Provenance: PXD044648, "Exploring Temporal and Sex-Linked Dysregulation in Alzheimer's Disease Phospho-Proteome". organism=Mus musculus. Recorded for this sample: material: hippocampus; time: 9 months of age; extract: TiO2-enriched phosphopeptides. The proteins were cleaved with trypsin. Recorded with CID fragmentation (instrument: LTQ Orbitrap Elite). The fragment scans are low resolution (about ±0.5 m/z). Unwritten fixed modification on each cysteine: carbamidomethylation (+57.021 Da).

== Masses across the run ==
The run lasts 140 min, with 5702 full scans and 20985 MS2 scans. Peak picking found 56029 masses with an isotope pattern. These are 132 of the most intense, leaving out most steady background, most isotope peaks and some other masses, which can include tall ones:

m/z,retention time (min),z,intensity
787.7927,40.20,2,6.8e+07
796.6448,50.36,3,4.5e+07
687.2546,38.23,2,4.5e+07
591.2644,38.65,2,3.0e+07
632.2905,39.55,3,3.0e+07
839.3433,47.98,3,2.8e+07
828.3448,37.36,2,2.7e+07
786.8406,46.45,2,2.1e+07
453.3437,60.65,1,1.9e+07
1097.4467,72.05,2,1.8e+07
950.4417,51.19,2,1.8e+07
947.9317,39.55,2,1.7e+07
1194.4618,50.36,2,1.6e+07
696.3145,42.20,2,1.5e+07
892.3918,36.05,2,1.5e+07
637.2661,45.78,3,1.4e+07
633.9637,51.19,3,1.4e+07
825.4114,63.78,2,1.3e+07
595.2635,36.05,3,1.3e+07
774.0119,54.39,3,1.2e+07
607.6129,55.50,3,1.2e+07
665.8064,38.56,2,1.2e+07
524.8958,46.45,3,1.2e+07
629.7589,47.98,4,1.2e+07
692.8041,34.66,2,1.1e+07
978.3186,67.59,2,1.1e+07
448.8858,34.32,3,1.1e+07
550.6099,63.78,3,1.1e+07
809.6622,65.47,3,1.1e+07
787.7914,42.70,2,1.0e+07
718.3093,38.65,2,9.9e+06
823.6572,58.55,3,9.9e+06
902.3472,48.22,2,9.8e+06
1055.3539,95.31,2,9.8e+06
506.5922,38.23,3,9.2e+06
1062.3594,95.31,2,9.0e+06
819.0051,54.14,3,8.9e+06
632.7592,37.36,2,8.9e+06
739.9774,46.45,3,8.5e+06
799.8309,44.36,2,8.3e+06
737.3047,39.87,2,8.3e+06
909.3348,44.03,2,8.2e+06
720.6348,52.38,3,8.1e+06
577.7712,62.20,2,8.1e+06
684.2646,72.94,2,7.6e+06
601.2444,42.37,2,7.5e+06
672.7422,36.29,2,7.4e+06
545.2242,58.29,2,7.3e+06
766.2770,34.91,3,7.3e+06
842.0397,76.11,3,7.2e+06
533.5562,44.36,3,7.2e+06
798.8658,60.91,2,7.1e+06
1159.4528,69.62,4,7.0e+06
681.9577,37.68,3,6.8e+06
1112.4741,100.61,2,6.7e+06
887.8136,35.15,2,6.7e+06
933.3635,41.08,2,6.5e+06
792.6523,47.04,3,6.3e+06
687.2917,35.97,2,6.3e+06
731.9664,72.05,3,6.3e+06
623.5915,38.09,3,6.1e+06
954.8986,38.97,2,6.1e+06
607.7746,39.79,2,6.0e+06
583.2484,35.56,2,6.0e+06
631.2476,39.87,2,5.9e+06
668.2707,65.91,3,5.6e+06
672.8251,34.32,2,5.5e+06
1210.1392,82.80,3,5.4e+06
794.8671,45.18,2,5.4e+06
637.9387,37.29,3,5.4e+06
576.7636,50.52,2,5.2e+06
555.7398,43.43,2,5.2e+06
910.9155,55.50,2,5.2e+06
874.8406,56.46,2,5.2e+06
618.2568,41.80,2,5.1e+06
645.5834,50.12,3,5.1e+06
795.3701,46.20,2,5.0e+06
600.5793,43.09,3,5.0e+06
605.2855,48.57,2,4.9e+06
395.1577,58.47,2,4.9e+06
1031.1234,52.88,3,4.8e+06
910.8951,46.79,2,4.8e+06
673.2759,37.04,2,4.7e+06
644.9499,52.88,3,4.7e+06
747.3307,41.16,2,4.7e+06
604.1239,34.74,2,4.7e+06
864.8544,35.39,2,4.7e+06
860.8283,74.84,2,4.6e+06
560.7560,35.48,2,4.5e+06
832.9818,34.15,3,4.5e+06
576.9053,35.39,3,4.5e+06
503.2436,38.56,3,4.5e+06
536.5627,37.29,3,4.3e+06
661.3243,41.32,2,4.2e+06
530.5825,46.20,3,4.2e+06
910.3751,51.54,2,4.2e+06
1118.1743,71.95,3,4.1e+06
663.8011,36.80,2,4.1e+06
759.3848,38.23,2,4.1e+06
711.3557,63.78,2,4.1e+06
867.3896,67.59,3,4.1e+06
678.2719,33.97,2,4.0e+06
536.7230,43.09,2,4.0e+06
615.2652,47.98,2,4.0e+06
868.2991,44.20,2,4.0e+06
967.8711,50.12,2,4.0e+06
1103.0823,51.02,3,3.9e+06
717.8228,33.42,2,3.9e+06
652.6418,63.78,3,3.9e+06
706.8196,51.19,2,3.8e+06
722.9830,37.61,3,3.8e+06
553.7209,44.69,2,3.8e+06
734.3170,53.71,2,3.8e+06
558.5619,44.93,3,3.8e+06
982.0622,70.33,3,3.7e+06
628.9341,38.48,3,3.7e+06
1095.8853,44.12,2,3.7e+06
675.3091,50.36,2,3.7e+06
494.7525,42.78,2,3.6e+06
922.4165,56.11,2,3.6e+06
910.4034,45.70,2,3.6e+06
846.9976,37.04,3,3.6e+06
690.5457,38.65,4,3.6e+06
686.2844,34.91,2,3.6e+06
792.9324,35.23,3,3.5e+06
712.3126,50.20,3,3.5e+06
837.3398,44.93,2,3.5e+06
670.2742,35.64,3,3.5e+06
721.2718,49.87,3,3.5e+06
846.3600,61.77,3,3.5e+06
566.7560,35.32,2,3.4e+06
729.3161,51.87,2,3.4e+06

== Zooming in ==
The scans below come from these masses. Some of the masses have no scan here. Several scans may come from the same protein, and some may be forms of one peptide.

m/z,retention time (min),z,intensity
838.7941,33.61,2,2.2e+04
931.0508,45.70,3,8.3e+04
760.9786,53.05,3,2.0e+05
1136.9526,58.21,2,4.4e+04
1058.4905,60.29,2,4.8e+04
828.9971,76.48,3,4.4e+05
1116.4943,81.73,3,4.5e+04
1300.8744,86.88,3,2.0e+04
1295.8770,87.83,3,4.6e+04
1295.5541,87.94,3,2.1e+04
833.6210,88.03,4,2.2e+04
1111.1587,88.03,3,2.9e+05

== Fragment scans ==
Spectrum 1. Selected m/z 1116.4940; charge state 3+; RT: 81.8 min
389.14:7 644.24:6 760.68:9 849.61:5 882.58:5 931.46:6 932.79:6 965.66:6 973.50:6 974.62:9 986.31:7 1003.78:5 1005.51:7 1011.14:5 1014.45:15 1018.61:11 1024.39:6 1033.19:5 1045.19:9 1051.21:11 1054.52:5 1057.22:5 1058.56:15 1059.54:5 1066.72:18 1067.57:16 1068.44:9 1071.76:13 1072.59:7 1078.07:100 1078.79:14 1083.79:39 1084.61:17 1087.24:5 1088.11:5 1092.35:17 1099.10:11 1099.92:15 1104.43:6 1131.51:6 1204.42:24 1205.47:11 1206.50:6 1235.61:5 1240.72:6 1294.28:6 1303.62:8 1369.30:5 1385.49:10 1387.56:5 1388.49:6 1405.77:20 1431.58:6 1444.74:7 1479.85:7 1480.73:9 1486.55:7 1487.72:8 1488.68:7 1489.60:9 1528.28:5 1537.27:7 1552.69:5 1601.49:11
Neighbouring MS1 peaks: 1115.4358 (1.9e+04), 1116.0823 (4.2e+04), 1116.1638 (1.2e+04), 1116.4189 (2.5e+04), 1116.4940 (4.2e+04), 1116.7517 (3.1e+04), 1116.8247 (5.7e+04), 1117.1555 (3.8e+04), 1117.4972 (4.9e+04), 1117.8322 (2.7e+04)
First choice: KLES[Phospho]PPPSTNPFLEDETT[Phospho]PEM[Oxidation]EELALEK
Reliability: moderate
Other candidates: KLESPPPS[Phospho]TNPFLEDETT[Phospho]PEM[Oxidation]EELALEK (very low)
Same sequence; the site is what is uncertain.
Marked peaks for the first candidate: 389.14 y3 +LEK; 1204.42 y10; 1385.49 y11 +T[Phospho]; 1486.55 y12 +T; 1405.77 y24^2; 1489.60 y25^2 +S[Phospho]; 1131.51 b10; 931.46 b16^2; 1444.74 b24^2; 644.24 y11-H3PO4^2; 1099.92 y18-H2O^2; 760.68 b14-H3PO4^2; 882.58 b16-H3PO4^2; 1431.58 b25-H3PO4^2; 1487.72 b26-H3PO4^2; 1601.49 b27^2 or y27-H2O^2; 1083.79 parent-H3PO4^3; 1205.47 y10 isotope

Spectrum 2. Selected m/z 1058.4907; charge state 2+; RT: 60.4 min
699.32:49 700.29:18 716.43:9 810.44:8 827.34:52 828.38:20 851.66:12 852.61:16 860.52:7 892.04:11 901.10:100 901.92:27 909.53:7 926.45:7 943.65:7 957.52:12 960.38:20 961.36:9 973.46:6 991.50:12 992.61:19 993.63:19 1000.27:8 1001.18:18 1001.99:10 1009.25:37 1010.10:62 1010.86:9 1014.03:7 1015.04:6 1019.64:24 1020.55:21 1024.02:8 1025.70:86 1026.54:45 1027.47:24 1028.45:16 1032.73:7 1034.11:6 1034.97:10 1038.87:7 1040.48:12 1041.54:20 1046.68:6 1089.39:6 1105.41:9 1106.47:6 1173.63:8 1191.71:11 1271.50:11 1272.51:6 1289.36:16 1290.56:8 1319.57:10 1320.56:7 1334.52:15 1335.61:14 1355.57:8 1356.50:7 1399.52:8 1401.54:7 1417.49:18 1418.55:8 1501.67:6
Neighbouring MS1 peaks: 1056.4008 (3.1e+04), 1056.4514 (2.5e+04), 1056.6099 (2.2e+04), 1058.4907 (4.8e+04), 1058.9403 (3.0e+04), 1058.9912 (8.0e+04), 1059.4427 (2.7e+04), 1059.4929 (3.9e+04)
First choice: DSLPSDS[Phospho]PPITVQPQANNR
Reliability: high
Marked peaks: 699.32 y6; 827.34 y7 +Q; 926.45 y8 +V; 1027.47 y9 +T; 1334.52 y12 +PPI; 1501.67 y13 +S[Phospho]; 901.10 y16^2 +PSD; 957.52 y17^2 +L; 1001.18 y18^2 +S; 1089.39 b10; 1289.36 b12 +TV; 1417.49 b13 +Q; 1271.50 b12-H2O; 1319.57 b13-H3PO4; 1399.52 b13-H2O; 1009.25 parent-H3PO4^2; 700.29 y6 isotope; 828.38 y7 isotope; 1028.45 y9 isotope; 1272.51 b12-H2O isotope; 1320.56 b13-H3PO4 isotope; 1335.61 y12 isotope; 1418.55 b13 isotope

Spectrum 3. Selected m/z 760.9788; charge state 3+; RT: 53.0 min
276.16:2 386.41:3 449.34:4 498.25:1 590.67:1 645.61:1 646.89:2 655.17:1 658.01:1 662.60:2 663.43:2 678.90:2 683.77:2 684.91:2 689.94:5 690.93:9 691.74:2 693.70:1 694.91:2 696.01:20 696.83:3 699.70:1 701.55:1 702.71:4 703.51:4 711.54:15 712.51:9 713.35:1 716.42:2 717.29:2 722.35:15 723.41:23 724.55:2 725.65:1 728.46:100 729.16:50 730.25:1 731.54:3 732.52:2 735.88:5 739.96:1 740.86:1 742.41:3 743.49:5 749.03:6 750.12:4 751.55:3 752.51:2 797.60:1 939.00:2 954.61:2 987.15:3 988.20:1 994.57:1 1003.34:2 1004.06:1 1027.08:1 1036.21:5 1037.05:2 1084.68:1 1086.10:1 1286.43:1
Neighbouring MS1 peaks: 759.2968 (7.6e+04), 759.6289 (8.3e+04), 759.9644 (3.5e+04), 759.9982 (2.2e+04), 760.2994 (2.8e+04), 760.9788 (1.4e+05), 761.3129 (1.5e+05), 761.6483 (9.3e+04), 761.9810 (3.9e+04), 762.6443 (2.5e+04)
First choice: LPS[Phospho]SSSEMGSQDGS[Phospho]PLRETR
Reliability: low
Other candidates: LPSS[Phospho]SSEMGSQDGS[Phospho]PLRETR (very low); LPSSS[Phospho]SEMGSQDGS[Phospho]PLRETR (very low); LPSSSS[Phospho]EMGSQDGS[Phospho]PLRETR (very low)
Same sequence; the site is what is uncertain.
Marked peaks for the first candidate: 386.41 y6^2; 1036.21 y18^2; 723.41 y19^3 +P; 449.34 y8-H3PO4^2; 987.15 y18-H3PO4^2; 690.93 y18^3 or y19-H3PO4^3; 728.46 parent-H3PO4^3

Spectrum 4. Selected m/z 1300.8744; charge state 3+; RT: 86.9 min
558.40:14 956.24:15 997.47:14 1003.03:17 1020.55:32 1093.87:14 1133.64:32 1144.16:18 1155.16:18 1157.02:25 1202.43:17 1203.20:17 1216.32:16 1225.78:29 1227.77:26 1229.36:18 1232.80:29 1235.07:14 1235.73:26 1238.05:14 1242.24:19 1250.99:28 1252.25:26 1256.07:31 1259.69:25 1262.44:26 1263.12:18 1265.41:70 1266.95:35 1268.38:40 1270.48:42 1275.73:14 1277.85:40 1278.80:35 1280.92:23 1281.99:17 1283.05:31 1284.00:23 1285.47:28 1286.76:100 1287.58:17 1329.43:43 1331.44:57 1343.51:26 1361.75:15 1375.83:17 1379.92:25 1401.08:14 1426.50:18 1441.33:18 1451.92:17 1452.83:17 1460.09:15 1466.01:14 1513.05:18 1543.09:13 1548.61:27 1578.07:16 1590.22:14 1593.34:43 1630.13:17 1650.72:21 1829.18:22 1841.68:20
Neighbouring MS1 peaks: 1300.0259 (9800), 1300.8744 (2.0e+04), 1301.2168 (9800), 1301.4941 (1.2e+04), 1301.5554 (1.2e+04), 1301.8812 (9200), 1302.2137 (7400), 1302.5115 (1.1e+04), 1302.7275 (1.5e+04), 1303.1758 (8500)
First choice: S[Phospho]M[Oxidation]SEDAGPQESNPSADDFTSESTSDVLNTSLETVTR
Reliability: very low
Other candidates: SM[Oxidation]S[Phospho]EDAGPQESNPSADDFTSESTSDVLNTSLETVTR (very low)
Same sequence; the site is what is uncertain.
Marked peaks for the first candidate: 1020.55 y9; 1133.64 y10 +L; 1232.80 y11 +V; 1238.05 y23^2; 1286.76 y24^2 +P; 1343.51 y25^2 +N; 1451.92 y27^2 +ES; 1329.43 b12; 1426.50 b13 +P; 1277.85 b24^2; 1441.33 b27^2 +DVL; 1548.61 b29^2 +NT; 1543.09 b30-H3PO4^2; 1268.38 parent-H3PO4^3

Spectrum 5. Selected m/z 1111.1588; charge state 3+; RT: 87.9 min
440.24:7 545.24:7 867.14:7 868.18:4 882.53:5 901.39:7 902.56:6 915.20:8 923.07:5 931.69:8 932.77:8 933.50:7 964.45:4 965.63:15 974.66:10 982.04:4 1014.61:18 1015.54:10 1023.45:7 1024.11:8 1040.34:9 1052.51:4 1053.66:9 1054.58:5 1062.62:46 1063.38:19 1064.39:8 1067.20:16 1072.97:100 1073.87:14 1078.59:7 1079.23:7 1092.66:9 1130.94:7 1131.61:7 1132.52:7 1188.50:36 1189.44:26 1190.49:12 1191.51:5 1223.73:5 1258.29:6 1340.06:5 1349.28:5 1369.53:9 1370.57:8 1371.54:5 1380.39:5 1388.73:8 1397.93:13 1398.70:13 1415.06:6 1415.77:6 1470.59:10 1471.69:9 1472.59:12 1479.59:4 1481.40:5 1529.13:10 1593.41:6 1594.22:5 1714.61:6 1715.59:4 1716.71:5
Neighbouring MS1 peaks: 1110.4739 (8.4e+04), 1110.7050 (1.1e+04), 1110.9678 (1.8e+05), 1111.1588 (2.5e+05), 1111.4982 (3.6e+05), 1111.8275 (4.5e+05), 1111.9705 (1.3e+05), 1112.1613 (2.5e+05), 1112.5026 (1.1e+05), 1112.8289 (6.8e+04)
First choice: KLES[Phospho]PPPSTNPFLEDETT[Phospho]PEMEELALEK
Reliability: moderate
Other candidates: KLESPPPS[Phospho]TNPFLEDETT[Phospho]PEMEELALEK (very low); KLESPPPST[Phospho]NPFLEDETT[Phospho]PEMEELALEK (very low)
Same sequence; the site is what is uncertain.
Marked peaks for the first candidate: 1188.50 y10; 1369.53 y11 +T[Phospho]; 1470.59 y12 +T; 1714.61 y14 +DE; 1397.93 y24^2; 1481.40 y25^2 +S[Phospho]; 1131.61 b10; 867.14 b15^2; 931.69 b16^2 +E; 982.04 b17^2 +T; 1529.13 b26^2; 1340.06 y23-H2O^2; 440.24 b4-H3PO4; 882.53 b16-H3PO4^2; 932.77 b17-H3PO4^2; 1023.45 b18-H3PO4^2; 1479.59 b26-H3PO4^2; 1189.44 y10 isotope; 1370.57 y11 isotope; 1471.69 y12 isotope; 1715.59 y14 isotope

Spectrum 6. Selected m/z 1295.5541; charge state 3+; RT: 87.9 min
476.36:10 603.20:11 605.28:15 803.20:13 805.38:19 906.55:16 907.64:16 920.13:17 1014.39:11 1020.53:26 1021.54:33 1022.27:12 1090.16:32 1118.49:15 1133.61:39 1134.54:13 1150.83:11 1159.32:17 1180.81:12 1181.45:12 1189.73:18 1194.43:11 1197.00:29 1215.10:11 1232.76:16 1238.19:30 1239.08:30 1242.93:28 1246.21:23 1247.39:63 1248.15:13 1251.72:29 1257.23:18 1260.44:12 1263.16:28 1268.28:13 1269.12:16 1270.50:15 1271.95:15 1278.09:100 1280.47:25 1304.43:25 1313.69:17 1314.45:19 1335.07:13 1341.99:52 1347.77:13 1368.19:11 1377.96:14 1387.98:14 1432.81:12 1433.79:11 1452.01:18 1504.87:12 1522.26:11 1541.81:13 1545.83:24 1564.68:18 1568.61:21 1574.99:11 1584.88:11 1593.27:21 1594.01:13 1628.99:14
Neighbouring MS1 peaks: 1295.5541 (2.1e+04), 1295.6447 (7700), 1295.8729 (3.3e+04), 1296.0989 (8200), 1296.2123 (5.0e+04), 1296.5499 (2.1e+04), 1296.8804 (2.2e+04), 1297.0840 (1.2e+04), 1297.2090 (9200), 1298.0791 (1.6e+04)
First choice: S[Phospho]MSEDAGPQESNPSADDFTSESTSDVLNTSLETVTR
Reliability: low
Other candidates: SMS[Phospho]EDAGPQESNPSADDFTSESTSDVLNTSLETVTR (very low); SMSEDAGPQES[Phospho]NPSADDFTSESTSDVLNTSLETVTR (very low)
Same sequence; the site is what is uncertain.
Marked peaks for the first candidate: 476.36 y4; 605.28 y5 +E; 805.38 y7 +SL; 906.55 y8 +T; 1020.53 y9 +N; 1133.61 y10 +L; 1232.76 y11 +V; 1347.77 y12 +D; 920.13 y17^2; 1159.32 y21^2; 1194.43 y22^2 +A; 1238.19 y23^2 +S; 1452.01 y27^2; 1564.68 y29^2 +PQ; 1568.61 b15; 603.20 b6-H3PO4; 1014.39 b10-H3PO4; 1181.45 b11-H2O; 1260.44 b24-H2O^2; 1278.09 b25-H3PO4^2; 1263.16 parent-H3PO4^3; 1134.54 y10 isotope

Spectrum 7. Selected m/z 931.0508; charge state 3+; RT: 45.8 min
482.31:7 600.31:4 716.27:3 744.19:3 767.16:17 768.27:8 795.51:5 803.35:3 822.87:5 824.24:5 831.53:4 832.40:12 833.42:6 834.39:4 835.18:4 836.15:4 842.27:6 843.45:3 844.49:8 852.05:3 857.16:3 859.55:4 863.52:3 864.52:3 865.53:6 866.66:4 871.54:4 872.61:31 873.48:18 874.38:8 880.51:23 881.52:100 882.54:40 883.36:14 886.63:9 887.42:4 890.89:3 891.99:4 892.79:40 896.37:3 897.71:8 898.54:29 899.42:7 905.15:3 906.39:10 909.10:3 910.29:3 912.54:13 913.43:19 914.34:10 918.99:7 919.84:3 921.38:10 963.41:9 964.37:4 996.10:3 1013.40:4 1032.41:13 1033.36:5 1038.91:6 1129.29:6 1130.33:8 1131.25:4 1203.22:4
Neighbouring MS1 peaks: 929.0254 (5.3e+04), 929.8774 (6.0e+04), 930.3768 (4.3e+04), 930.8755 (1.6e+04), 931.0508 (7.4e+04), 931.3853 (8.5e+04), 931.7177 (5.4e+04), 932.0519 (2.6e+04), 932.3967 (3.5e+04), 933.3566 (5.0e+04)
First choice: DAEAGGSQSQTPGS[Phospho]TASSEPVS[Phospho]PVQEK
Reliability: very low
Other candidates: DAEAGGSQSQTPGSTAS[Phospho]SEPVS[Phospho]PVQEK (very low); DAEAGGSQSQTPGST[Phospho]ASSEPVS[Phospho]PVQEK (very low); DAEAGGSQSQTPGSTASS[Phospho]EPVS[Phospho]PVQEK (very low)
Same sequence; the site is what is uncertain.
Marked peaks for the first candidate: 600.31 y5; 767.16 y6 +S[Phospho]; 963.41 y8 +PV; 880.51 y16^2; 716.27 b8; 1032.41 b11 +SQT; 1129.29 b12 +P; 865.53 y8-H3PO4; 913.43 b10-H2O; 898.54 parent-H3PO4^3; 866.66 y8-H3PO4 isotope; 914.34 b10-H2O isotope; 964.37 y8 isotope; 1033.36 b11 isotope

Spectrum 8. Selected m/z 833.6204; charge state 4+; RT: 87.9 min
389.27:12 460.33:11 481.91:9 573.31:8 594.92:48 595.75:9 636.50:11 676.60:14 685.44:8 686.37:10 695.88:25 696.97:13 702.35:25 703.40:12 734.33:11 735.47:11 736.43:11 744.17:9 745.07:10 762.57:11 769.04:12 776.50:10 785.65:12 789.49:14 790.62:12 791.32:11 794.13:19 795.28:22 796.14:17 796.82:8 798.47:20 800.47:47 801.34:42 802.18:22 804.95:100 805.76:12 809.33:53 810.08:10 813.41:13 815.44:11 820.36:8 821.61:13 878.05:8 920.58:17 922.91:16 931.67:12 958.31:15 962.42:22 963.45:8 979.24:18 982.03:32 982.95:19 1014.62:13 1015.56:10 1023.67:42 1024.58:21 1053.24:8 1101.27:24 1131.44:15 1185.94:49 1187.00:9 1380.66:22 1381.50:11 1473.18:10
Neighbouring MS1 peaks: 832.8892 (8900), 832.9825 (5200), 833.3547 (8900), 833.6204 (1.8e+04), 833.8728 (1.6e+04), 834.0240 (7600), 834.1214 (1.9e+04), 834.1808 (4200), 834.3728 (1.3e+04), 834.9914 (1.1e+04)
First choice: KLES[Phospho]PPPSTNPFLEDETT[Phospho]PEMEELALEK
Reliability: moderate
Other candidates: KLESPPPS[Phospho]TNPFLEDETT[Phospho]PEMEELALEK (very low)
Same sequence; the site is what is uncertain.
Marked peaks for the first candidate: 389.27 y3 +LEK; 573.31 y5 +LA; 702.35 y6 +E; 962.42 y8 +ME; 481.91 y8^2; 594.92 y10^2 +PE; 979.24 y16^2; 1101.27 y18^2 +PF; 1131.44 b10; 745.07 b13^2 +PFL; 931.67 b16^2 +EDE; 982.03 b17^2 +T; 1185.94 b20^2 +T[Phospho]PE; 813.41 y7-H2O; 636.50 y11-H3PO4^2; 695.88 b13-H3PO4^2; 1023.67 b18-H3PO4^2; 460.33 y4 or b9-H3PO4^2; 685.44 y11^2 or y6-NH3; 800.47 y13^2 or b14-H2O^2; 809.33 parent-H3PO4^4; 703.40 y6 isotope; 963.45 y8 isotope

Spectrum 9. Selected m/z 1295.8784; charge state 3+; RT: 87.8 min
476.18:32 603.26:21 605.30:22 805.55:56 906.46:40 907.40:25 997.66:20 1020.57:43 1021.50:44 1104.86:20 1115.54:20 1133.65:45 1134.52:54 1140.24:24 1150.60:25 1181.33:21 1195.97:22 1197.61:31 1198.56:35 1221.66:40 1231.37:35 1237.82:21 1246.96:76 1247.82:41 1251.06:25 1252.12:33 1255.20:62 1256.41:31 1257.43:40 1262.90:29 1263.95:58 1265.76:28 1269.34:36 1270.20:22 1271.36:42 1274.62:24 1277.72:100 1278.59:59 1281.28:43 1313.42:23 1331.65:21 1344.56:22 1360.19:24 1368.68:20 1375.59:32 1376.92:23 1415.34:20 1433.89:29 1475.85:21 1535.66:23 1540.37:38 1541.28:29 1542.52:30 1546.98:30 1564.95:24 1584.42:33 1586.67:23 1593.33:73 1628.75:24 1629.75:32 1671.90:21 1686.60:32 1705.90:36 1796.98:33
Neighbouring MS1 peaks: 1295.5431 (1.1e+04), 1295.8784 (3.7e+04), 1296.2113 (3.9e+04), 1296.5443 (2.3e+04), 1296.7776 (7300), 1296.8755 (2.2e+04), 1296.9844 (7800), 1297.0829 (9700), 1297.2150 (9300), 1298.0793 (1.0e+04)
First choice: S[Phospho]MSEDAGPQESNPSADDFTSESTSDVLNTSLETVTR selected as M+1
Reliability: low
Other candidates: SMS[Phospho]EDAGPQESNPSADDFTSESTSDVLNTSLETVTR selected as M+1 (very low); SMSEDAGPQES[Phospho]NPSADDFTSESTSDVLNTSLETVTR selected as M+1 (very low)
Same sequence; the site is what is uncertain.
Marked peaks for the first candidate: 476.18 y4; 605.30 y5 +E; 805.55 y7 +SL; 906.46 y8 +T; 1020.57 y9 +N; 1133.65 y10 +L; 1313.42 b12; 1269.34 b24^2; 1376.92 b26^2 +DV; 1584.42 b30^2; 1115.54 y10-H2O; 603.26 b6-H3PO4; 1181.33 b11-H2O; 1262.90 parent-H3PO4^3; 907.40 y8 isotope

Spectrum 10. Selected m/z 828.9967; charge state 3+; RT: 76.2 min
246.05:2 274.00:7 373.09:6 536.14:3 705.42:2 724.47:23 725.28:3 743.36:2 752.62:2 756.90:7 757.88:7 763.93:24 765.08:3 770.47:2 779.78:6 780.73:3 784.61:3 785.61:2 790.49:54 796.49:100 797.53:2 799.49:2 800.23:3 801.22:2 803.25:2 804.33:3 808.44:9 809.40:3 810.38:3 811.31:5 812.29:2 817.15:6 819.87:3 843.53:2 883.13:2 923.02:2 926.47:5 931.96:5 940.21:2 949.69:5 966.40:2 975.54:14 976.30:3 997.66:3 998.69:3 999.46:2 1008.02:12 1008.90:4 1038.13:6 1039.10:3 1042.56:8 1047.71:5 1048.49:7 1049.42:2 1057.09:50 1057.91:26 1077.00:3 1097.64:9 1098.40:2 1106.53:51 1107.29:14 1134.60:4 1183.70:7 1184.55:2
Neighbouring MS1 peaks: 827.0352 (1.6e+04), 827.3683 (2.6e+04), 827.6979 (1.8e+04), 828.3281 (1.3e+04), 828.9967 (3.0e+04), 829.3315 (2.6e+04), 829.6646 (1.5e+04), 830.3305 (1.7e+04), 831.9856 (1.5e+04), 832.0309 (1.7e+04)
First choice: SWVYSPLHYSARPAS[Phospho]DGES[Phospho]DT
Reliability: moderate
Other candidates: SWVYSPLHYSARPAS[Phospho]DGESDT[Phospho] (very low)
Same sequence; the site is what is uncertain.
Marked peaks for the first candidate: 1038.13 y9; 931.96 y16^2; 975.54 y17^2 +S; 1057.09 y18^2 +Y; 1106.53 y19^2 +V; 274.00 b2 +SW; 373.09 b3 +V; 536.14 b4 +Y; 724.47 b12^2; 808.44 b14^2 +PA; 1042.56 b18^2; 940.21 y9-H3PO4; 926.47 y17-H3PO4^2; 1008.02 y18-H3PO4^2; 763.93 b13-H2O^2; 1077.00 b19-H3PO4^2; 1134.60 b20-H3PO4^2; 246.05 a2; 1097.64 y19-H2O^2 or y19-NH3^2; 796.49 parent-H3PO4^3; 1039.10 y9 isotope

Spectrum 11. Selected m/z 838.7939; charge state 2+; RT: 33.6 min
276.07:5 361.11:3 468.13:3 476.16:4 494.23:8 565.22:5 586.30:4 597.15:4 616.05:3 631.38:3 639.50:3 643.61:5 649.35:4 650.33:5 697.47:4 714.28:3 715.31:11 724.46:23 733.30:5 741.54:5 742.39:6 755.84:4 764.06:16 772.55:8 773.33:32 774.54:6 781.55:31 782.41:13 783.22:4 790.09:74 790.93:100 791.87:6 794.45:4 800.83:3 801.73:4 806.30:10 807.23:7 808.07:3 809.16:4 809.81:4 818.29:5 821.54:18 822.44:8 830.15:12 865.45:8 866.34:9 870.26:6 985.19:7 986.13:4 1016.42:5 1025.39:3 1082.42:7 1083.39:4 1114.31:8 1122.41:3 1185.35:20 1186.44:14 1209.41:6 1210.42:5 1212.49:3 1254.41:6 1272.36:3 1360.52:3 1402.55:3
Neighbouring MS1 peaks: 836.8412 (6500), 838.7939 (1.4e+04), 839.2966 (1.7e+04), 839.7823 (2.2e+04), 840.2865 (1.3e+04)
First choice: GGGS[Phospho]ESEQSEEEDEK
Reliability: high
Other candidates: GGGSES[Phospho]EQSEEEDEK (very low)
Same sequence; the site is what is uncertain.
Marked peaks for the first candidate: 276.07 y2 +EK; 649.35 y5 +EED; 865.45 y7 +SE; 1122.41 y9 +EQ; 1209.41 y10 +S; 781.55 y13^2 +GS[Phospho]E; 468.13 b5; 631.38 y5-H2O; 586.30 b7-H3PO4; 714.28 b8-H3PO4; 790.09 parent-H3PO4^2; 1210.42 y10 isotope

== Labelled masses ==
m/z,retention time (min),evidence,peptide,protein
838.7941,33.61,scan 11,GGGS[Phospho]ESEQSEEEDEK (site uncertain),Ap3b2
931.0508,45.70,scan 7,DAEAGGSQSQTPGS[Phospho]TASSEPVS[Phospho]PVQEK (site uncertain),Arhgap32
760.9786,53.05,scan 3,LPS[Phospho]SSSEMGSQDGS[Phospho]PLRETR (site uncertain),Ggt7
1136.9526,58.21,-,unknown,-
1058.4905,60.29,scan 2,DSLPSDS[Phospho]PPITVQPQANNR,Avl9
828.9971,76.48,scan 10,SWVYSPLHYSARPAS[Phospho]DGES[Phospho]DT (site uncertain),Pip5k1c
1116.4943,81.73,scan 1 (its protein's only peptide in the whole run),KLES[Phospho]PPPSTNPFLEDETT[Phospho]PEM[Oxidation]EELALEK (site uncertain),Vps53 (rests on one peptide)
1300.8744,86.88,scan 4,S[Phospho]M[Oxidation]SEDAGPQESNPSADDFTSESTSDVLNTSLETVTR (only a guess),"Avl9, if the peptide is right"
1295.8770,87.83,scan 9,S[Phospho]MSEDAGPQESNPSADDFTSESTSDVLNTSLETVTR selected as M+1 (only a guess),"Avl9, if the peptide is right"
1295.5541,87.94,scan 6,S[Phospho]MSEDAGPQESNPSADDFTSESTSDVLNTSLETVTR (site uncertain),Avl9
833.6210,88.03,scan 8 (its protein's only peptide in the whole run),KLES[Phospho]PPPSTNPFLEDETT[Phospho]PEMEELALEK (uncertain),"Vps53, if the peptide is right (rests on one peptide)"
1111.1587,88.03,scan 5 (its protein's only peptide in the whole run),KLES[Phospho]PPPSTNPFLEDETT[Phospho]PEMEELALEK (site uncertain),Vps53 (rests on one peptide)

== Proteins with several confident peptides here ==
- Scans 2 and 6: 2 peptides of Late secretory pathway protein AVL9 homolog (Avl9, Q80U56). These scans cover residues 244-279 and 362-380 of its 649 residues. Scans 4 and 9 may belong here too.